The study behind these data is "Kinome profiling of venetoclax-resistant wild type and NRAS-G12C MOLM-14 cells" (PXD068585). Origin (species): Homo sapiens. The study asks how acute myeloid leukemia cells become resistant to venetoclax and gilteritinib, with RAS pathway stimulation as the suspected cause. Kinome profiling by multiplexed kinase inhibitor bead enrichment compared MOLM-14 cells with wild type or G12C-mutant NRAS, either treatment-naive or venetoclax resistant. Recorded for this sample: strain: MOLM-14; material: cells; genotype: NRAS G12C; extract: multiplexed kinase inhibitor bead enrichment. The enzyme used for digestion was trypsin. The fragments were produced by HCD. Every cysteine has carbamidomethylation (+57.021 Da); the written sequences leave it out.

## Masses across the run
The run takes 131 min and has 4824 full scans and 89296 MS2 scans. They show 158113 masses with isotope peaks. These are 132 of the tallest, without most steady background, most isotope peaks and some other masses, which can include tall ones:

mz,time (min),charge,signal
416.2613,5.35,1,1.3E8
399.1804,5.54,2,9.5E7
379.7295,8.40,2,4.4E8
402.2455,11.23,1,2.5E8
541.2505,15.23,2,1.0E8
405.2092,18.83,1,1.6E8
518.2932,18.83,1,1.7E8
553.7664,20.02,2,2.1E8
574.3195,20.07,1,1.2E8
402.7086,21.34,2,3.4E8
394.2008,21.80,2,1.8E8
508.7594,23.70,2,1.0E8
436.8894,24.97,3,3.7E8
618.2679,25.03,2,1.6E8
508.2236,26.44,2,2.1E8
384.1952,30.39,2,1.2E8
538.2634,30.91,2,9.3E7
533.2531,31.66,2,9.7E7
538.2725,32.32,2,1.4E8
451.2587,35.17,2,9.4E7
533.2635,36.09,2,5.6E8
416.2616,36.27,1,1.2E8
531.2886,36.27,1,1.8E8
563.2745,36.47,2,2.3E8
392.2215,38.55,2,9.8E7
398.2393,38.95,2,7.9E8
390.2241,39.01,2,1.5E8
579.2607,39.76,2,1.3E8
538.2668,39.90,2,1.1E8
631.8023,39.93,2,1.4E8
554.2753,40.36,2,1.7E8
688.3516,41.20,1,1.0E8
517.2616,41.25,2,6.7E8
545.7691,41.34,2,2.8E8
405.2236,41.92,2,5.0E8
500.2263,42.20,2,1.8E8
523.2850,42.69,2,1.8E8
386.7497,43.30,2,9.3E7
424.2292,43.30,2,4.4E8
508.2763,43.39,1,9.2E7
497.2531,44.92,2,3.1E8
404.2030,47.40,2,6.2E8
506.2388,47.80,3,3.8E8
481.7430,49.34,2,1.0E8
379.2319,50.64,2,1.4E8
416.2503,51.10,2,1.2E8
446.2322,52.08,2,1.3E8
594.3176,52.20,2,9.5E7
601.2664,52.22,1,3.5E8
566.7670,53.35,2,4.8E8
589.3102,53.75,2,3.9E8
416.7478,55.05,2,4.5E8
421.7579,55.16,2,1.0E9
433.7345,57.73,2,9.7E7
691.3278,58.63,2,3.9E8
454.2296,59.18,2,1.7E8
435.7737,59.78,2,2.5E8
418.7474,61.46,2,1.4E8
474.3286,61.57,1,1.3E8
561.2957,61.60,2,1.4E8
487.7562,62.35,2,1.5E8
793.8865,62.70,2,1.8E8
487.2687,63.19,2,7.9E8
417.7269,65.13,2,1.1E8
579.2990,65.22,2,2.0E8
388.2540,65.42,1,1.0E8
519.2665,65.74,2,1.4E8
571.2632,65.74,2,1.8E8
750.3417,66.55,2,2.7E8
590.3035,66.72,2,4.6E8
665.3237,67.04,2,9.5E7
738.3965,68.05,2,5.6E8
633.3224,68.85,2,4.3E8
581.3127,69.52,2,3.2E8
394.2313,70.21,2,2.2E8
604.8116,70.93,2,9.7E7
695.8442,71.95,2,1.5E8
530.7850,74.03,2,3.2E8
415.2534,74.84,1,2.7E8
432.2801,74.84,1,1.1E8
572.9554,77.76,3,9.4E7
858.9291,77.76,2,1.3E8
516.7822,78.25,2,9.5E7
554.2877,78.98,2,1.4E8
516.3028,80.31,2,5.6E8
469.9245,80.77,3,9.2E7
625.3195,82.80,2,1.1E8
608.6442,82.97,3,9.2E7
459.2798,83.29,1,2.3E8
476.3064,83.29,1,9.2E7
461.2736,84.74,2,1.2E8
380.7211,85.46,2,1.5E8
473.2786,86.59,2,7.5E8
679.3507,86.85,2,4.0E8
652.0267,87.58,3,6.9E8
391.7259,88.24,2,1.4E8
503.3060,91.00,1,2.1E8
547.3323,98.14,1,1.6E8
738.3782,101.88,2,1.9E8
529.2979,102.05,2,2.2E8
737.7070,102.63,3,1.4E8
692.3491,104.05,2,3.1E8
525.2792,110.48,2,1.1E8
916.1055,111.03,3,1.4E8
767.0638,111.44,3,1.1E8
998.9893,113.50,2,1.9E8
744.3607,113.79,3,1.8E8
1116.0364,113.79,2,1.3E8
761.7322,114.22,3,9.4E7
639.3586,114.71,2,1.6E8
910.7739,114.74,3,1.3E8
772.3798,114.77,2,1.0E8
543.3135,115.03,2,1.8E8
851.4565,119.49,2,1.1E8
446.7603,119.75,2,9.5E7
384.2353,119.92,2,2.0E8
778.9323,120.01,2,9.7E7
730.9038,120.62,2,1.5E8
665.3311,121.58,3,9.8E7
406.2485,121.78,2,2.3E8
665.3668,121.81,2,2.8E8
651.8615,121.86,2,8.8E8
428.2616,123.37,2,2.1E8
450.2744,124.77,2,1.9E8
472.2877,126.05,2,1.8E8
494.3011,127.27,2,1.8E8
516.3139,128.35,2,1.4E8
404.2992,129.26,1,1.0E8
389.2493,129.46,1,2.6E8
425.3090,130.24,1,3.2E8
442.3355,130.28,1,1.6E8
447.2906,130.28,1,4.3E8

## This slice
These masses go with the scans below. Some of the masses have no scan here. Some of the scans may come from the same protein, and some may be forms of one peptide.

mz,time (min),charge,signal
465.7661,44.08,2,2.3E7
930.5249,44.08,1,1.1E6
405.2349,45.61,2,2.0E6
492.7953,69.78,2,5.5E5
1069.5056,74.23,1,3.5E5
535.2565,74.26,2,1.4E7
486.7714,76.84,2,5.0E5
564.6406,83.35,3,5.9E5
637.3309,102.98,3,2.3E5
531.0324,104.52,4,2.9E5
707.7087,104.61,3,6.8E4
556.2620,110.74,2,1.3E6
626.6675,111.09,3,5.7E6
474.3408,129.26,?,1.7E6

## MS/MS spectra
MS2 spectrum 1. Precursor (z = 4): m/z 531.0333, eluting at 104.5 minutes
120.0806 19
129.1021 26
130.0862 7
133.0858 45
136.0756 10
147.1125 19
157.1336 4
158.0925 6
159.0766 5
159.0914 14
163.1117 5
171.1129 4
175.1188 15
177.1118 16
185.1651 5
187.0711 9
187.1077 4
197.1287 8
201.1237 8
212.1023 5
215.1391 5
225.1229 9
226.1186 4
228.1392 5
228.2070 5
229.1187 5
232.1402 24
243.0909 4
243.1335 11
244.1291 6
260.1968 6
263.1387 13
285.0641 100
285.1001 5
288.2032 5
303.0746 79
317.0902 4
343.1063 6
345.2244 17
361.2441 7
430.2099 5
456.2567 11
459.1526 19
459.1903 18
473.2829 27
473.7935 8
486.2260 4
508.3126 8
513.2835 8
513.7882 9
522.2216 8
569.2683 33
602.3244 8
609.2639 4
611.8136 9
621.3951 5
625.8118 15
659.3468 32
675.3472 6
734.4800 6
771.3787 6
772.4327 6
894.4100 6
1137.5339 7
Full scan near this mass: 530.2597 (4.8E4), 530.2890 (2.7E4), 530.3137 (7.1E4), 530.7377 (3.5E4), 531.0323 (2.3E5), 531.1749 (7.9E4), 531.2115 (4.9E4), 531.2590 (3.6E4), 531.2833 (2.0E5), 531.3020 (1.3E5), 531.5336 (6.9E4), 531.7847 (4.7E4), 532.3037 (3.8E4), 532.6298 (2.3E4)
Annotated peaks: y1 +R (175.1188) | y2 +G (232.1402) | y3 +I (345.2244) | y4 +Q (473.2829) | y5 +E (602.3244) | y6 +G (659.3468) | y7 +L (772.4327) | b2 +DK (244.1291) | b3 +W (430.2099) | b9 (1137.5339) | b9++ (569.2683) | b10++ +L (625.8118) | b11++ +V (675.3472) | y1-NH3 (158.0925) | y4-NH3 (456.2567) | b2-H2O (226.1186) | int. WVLN (513.2835) | imm W (159.0914)
Top candidate: DKWVLNHEDLVLGEQIGR (confidence 99%)
Another precursor seems to contribute: NPNLLFTLK, charge 2, m/z 530.31; its peaks: y1 (147.1125) | b2 (212.1023) | y2 (260.1968) | y3 (361.2441) | y4 (508.3126) | y5 (621.3951) | y6 (734.4800)

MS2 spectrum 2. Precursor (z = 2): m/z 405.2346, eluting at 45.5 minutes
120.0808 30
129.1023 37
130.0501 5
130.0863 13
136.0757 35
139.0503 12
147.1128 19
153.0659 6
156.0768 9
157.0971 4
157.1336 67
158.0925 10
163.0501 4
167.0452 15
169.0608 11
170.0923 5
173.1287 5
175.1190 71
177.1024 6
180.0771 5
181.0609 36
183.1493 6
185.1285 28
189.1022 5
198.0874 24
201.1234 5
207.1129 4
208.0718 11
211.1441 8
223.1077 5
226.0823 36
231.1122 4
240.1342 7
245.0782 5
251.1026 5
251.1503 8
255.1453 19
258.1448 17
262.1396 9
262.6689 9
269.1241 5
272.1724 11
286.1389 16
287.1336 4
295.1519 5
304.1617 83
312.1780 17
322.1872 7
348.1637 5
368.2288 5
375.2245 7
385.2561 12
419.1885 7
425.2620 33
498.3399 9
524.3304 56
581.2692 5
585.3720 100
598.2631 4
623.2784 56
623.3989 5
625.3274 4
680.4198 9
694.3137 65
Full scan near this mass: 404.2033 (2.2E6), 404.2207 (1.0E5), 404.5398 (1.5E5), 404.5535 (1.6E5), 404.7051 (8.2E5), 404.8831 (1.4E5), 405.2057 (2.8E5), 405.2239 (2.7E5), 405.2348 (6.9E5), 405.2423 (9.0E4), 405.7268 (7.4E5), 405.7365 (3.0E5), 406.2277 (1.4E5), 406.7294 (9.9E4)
Annotated peaks: y1 +R (175.1190) | y2 +H (312.1780) | y3 +L (425.2620) | y4 +V (524.3304) | y4++ (262.6689) | y5 +V (623.3989) | y6 +G (680.4198) | b1 +(+42.01)-S (130.0501) | b3 +GV (286.1389) | y1-NH3 (158.0925) | y2-NH3 (295.1519) | b2-H2O (169.0608) | a3 (258.1448)
Top candidate: (+42.01)-SGVVLHR (confidence 85%)

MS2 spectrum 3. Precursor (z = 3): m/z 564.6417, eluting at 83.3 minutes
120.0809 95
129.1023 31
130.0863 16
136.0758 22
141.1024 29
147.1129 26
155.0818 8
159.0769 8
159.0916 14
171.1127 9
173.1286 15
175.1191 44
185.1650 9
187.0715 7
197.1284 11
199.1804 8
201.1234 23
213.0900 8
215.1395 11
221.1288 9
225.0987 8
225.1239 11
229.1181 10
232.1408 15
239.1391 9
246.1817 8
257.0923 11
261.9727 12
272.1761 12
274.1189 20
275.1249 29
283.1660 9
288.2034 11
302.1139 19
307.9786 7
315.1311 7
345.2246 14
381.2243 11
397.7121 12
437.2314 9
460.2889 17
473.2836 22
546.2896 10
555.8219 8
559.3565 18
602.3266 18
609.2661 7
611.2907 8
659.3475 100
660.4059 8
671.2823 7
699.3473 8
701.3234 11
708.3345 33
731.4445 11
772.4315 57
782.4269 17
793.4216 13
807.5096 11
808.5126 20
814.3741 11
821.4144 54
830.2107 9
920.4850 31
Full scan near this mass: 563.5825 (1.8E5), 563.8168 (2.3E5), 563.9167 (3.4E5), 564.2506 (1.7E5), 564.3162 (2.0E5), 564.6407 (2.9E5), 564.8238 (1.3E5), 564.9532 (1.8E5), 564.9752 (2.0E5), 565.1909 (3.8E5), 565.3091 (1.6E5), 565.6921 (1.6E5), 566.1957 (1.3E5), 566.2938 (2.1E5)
Against scan 1, this peptide measures about 429.20 Da lighter. Shared peaks include scan 1's y1, y2, y3, y4, y5, y6 and y7. Shifted by that mass: scan 1's b9 to 708.3345 (b6 here).
Annotated peaks: y1 +R (175.1191) | y2 +G (232.1408) | y3 +I (345.2246) | y4 +Q (473.2836) | y5 +E (602.3266) | y6 +G (659.3475) | y7 +L (772.4315) | b6 (708.3345) | b7 +L (821.4144) | b8 +V (920.4850) | a2 (185.1650) | a7 (793.4216) | int. GEQ (315.1311)
Top candidate: VLNHEDLVLGEQIGR (confidence 99%)

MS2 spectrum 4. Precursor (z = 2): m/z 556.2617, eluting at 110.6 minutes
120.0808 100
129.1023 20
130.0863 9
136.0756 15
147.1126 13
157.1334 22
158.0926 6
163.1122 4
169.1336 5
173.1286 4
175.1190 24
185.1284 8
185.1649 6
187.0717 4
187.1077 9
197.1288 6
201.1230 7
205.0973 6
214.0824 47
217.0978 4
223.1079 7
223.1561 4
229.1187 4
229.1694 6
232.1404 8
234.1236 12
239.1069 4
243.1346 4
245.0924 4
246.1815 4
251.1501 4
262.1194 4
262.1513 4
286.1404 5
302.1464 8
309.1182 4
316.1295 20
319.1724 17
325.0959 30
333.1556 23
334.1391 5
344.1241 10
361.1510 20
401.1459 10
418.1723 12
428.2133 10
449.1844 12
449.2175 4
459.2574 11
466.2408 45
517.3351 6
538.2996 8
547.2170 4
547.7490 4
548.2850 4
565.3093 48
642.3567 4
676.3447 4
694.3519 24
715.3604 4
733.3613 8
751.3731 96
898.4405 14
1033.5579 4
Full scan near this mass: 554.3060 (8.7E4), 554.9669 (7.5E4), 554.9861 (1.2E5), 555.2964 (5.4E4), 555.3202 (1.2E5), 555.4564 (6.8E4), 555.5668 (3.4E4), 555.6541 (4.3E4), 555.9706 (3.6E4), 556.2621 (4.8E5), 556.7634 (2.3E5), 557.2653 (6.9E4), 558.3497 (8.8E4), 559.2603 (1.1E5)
Annotated peaks: y1 +R (175.1190) | y2 +G (232.1404) | y3 +S (319.1724) | y4 +F (466.2408) | y5 +V (565.3093) | y6 +E (694.3519) | y7 +G (751.3731) | y8 +F (898.4405) | b2 +(+42.01)-GN (214.0824) | b3 +F (361.1510) | b4 +G (418.1723) | b5 +E (547.2170) | y1-NH3 (158.0926) | y3-NH3 (302.1464) | y4-NH3 (449.2175) | y5-NH3 (548.2850) | y6-H2O (676.3447) | y7-H2O (733.3613) | b3-NH3 (344.1241) | b4-NH3 (401.1459) | a3 (333.1556) | precursor-NH3++ (547.7490) | int. GE (187.0717) | int. EV-CO (201.1230) | int. FG (205.0973) | int. EV (229.1187) | int. NF-CO (234.1236) | int. NF (262.1194) | int. GEV (286.1404) | int. FGE-H2O (316.1295) | int. FGE (334.1391) | imm F (120.0808)
Top candidate: (+42.01)-GNFGEVFSGR (confidence 90%)

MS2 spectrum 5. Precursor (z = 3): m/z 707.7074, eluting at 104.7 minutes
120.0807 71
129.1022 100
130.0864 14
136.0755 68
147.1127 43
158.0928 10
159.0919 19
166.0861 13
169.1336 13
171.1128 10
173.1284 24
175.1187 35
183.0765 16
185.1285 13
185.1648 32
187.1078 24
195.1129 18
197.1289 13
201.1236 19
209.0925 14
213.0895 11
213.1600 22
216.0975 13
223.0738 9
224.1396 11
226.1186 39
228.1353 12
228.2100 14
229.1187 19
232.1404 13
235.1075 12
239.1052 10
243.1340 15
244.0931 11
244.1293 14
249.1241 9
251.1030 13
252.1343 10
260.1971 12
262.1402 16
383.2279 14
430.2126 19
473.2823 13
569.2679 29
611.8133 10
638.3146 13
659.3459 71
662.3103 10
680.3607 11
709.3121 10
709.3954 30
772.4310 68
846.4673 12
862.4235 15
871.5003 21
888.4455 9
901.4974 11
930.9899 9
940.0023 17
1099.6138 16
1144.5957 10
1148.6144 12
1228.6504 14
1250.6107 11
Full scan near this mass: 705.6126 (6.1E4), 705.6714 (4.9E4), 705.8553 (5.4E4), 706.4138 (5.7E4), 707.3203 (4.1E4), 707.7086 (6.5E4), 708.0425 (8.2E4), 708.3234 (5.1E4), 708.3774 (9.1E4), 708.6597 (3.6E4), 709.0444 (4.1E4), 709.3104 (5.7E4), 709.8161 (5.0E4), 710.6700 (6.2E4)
Same neutral mass as scan 1, at another charge and at about the same time. The peaks in common include that scan's b2, b3, b9++, y1, y2, y4, y6 and y7.
Annotated peaks: y1 +R (175.1187) | y2 +G (232.1404) | y4 +QI (473.2823) | y6 +GE (659.3459) | y7 +L (772.4310) | y8 +V (871.5003) | y10 +DL (1099.6138) | y11 +E (1228.6504) | b2 +DK (244.1293) | b3 +W (430.2126) | b9++ (569.2679) | b10 +L (1250.6107) | y1-NH3 (158.0928) | y16-NH3++ (930.9899) | b2-H2O (226.1186) | imm W (159.0919)
Top candidate: DKWVLNHEDLVLGEQIGR (confidence 99%)

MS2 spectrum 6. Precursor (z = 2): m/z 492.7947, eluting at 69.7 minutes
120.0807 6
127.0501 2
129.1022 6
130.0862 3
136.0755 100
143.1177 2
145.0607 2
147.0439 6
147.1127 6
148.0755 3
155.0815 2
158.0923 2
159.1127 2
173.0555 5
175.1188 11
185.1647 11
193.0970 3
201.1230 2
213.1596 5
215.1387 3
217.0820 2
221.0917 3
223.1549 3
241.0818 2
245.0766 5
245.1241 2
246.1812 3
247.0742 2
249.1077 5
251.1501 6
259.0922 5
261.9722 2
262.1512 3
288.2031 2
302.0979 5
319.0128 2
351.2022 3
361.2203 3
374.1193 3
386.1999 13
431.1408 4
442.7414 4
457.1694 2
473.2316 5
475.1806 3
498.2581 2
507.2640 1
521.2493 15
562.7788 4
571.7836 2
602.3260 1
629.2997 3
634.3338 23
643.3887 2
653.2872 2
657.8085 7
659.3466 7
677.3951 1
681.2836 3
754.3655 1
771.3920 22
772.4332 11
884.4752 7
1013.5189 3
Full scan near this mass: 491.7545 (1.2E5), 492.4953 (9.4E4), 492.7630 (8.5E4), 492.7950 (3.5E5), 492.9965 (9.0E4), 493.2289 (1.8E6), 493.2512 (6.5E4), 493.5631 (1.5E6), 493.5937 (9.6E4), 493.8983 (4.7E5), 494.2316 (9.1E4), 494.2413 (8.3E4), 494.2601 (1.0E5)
Against scan 3, the neutral mass is about 707.33 Da lighter. The peaks in common include that scan's y1, y5, y6 and y7. Shifted by that mass: that scan's b8 to 213.1596 (b2 here).
Annotated peaks: y1 +R (175.1188) | y5 (602.3260) | y6 +G (659.3466) | y7 +L (772.4332) | b2 +LV (213.1596) | y1-NH3 (158.0923) | a2 (185.1647)
Top candidate: LVLGEQIGR (confidence 70%)

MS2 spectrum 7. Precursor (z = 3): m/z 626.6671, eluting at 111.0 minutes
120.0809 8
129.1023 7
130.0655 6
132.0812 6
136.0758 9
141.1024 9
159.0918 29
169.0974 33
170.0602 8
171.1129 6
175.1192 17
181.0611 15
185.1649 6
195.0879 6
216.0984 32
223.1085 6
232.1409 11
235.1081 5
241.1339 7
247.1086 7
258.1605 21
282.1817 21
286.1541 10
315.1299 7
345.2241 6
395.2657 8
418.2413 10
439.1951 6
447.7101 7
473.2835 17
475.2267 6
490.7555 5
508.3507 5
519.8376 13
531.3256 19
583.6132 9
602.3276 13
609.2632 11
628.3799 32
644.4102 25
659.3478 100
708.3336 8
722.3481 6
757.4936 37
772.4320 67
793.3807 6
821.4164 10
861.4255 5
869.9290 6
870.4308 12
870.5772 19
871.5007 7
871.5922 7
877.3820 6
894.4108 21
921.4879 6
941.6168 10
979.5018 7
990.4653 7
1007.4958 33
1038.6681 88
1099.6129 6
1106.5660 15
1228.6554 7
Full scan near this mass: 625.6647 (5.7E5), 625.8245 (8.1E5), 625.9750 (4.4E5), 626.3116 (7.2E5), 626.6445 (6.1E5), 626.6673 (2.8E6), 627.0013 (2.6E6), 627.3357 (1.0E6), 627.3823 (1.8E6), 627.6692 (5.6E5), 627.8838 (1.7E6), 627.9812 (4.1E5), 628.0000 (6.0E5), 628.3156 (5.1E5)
Against scan 3, the neutral mass is about 186.08 Da heavier. Recurring here: that scan's y1, y2, y3, y4, y5, y6 and y7. Moved by the same mass: scan 3's b6 to 894.4108 (b7 here), b7 to 1007.4958 (b8 here), b8 to 1106.5660 (b9 here).
Annotated peaks: y1 +R (175.1192) | y2 +G (232.1409) | y3 +I (345.2241) | y4 +Q (473.2835) | y5 +E (602.3276) | y6 +G (659.3478) | y7 +L (772.4320) | y8 +V (871.5007) | y10 +DL (1099.6129) | y11 +E (1228.6554) | b2 +WV (286.1541) | b7 (894.4108) | b7++ (447.7101) | b8 +L (1007.4958) | b9 +V (1106.5660) | b7-NH3 (877.3820) | b7-NH3++ (439.1951) | b8-NH3 (990.4653) | a2 (258.1605) | a8 (979.5018) | int. LG (171.1129) | int. GEQ (315.1299) | imm W (159.0918)
Top candidate: WVLNHEDLVLGEQIGR (confidence 99%)
Another precursor seems to contribute: SQPAILLLTAAR, charge 2, m/z 627.38; its peaks: b2 (216.0984) | y4 (418.2413) | y5 (531.3256) | y6 (644.4102) | y7 (757.4936) | y8 (870.5772) | y9 (941.6168) | y10 (1038.6681)

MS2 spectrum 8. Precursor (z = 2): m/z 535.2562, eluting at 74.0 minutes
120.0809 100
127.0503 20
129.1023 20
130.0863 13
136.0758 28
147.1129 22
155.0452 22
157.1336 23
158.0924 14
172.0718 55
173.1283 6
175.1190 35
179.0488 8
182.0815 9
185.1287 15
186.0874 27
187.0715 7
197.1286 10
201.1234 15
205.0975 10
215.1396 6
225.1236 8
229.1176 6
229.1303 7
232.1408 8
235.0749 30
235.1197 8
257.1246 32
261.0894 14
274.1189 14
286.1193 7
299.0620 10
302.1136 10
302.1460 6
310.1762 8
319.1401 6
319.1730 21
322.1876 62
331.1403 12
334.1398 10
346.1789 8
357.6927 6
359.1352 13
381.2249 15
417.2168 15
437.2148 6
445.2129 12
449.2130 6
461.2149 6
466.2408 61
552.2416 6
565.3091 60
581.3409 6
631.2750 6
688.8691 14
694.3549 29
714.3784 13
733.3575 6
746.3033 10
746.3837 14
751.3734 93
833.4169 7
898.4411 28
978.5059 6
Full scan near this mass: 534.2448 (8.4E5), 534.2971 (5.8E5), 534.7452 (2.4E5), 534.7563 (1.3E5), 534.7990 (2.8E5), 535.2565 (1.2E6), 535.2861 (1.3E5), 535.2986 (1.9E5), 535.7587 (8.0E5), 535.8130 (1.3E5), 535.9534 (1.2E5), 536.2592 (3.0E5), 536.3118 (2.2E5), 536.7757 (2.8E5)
Against scan 4, the neutral mass is about 42.01 Da lighter. Shared peaks include that scan's y1, y2, y3, y4, y5, y6, y7 and y8. Moved by the same mass: that scan's b2 to 172.0718, b3 to 319.1401.
Annotated peaks: y1 +R (175.1190) | y2 +G (232.1408) | y3 +S (319.1730) | y4 +F (466.2408) | y5 +V (565.3091) | y6 +E (694.3549) | y7 +G (751.3734) | y8 +F (898.4411) | b2 +GN (172.0718) | b3 +F (319.1401) | y1-NH3 (158.0924) | y3-NH3 (302.1460) | y4-NH3 (449.2130) | y7-H2O (733.3575) | b2-NH3 (155.0452) | b3-NH3 (302.1136) | b4-NH3 (359.1352) | int. GE (187.0715) | int. EV-CO (201.1234) | int. FG (205.0975) | int. EV (229.1176) | int. FGE (334.1398) | imm F (120.0809)
Top candidate: GNFGEVFSGR (confidence 99%)

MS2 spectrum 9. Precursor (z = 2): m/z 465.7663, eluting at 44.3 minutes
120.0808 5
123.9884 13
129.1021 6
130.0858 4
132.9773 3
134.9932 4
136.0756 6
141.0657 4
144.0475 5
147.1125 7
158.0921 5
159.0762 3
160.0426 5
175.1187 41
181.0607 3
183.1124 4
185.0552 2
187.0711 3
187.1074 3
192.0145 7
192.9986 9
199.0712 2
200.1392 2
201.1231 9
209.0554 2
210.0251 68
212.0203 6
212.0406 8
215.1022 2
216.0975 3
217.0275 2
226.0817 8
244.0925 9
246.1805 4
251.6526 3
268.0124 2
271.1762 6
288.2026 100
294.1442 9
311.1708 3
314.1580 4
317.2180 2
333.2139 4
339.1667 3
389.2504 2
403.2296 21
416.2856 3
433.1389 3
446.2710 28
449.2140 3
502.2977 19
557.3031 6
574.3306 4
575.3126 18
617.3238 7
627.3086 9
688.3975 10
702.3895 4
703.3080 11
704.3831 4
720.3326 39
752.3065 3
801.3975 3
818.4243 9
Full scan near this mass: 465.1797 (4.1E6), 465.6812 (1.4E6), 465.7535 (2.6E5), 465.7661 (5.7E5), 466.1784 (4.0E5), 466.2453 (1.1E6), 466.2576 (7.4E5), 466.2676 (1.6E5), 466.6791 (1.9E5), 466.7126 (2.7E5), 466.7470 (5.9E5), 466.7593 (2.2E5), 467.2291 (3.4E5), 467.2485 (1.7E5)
Annotated peaks: y1 +K (147.1125) | y2 +V (246.1805) | y3 +A (317.2180) | y4 +V (416.2856) | b2 +AD (187.0711) | y1-H2O (129.1021) | y1-NH3 (130.0858) | a2 (159.0762)
Top candidate: ADNTLVAVK (confidence 90%)

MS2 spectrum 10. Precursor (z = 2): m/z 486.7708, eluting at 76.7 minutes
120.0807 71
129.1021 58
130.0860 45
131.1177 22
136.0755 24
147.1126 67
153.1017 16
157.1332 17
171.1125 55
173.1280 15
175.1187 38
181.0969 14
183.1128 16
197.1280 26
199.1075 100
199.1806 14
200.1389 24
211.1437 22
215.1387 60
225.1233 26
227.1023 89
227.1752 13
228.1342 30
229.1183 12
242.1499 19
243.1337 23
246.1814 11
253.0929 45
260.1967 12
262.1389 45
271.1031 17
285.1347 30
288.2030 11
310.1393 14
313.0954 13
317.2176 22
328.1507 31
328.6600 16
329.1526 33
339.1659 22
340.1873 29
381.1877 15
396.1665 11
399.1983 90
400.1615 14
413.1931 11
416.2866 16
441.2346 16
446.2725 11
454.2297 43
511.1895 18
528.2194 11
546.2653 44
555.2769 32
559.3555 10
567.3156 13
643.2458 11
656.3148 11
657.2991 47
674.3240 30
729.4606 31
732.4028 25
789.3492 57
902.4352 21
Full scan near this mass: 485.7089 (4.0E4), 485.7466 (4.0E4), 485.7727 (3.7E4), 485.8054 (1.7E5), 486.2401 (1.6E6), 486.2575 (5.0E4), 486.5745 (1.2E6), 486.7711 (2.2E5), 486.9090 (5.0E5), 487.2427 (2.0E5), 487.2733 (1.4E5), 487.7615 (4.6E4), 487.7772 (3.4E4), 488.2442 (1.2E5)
Annotated peaks: y1 +K (147.1126) | y2 +V (246.1814) | y3 +A (317.2176) | y4 +V (416.2866) | y1-H2O (129.1021) | y1-NH3 (130.0860)
Top candidate: (+42.01)-ADNTLVAVK (confidence 30%)

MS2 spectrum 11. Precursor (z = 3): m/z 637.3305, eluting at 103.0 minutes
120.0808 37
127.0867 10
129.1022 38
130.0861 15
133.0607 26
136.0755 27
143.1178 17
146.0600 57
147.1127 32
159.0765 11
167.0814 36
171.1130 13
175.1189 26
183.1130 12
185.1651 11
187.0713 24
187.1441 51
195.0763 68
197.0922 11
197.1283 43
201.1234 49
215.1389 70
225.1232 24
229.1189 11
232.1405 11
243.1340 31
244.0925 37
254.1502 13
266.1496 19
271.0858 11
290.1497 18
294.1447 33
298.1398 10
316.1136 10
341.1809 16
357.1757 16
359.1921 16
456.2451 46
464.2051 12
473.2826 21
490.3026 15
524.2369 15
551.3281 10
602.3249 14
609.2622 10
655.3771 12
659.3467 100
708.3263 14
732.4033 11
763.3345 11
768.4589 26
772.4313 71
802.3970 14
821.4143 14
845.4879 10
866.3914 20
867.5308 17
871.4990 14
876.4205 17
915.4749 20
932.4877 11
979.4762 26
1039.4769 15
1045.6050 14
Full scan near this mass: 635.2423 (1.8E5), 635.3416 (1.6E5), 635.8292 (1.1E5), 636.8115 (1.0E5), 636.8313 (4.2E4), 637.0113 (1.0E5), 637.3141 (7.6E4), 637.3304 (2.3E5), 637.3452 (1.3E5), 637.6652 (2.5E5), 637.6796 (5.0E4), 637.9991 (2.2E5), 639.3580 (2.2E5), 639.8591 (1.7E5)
Annotated peaks: y1 +R (175.1189) | y2 +G (232.1405) | y4 +QI (473.2826) | y5 +E (602.3249) | y6 +G (659.3467) | y7 +L (772.4313) | y8 +V (871.4990) | b8 (1039.4769) | a2 (290.1497)
Top candidate: W(+31.99)VLNHEDLVLGEQIGR (confidence 35%)

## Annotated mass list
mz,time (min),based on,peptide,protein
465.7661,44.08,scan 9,ADNTLVAVK,FES
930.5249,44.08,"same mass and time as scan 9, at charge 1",ADNTLVAVK,FES
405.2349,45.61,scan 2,(+42.01)-SGVVLHR,FES
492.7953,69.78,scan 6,LVLGEQIGR (uncertain),"FES, if the peptide is right"
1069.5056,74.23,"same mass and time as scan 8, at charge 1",GNFGEVFSGR,FES
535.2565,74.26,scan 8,GNFGEVFSGR,FES
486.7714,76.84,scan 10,(+42.01)-ADNTLVAVK (only a guess),"FES, if the peptide is right"
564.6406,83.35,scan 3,VLNHEDLVLGEQIGR,FES
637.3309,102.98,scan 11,W(+31.99)VLNHEDLVLGEQIGR (only a guess),"FES, if the peptide is right"
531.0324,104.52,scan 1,DKWVLNHEDLVLGEQIGR,FES
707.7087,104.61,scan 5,DKWVLNHEDLVLGEQIGR,FES
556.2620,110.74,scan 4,(+42.01)-GNFGEVFSGR,FES
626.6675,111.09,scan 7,WVLNHEDLVLGEQIGR,FES
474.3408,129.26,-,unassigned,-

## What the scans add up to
- Scans 1, 2, 3, 4, 5, 7, 8 and 9: 6 peptides of Tyrosine-protein kinase Fes/Fps (FES, P07332). These scans cover residues 541-547, 552-579 and 582-590 of its 822 residues. Scans 6, 10 and 11 may belong here too.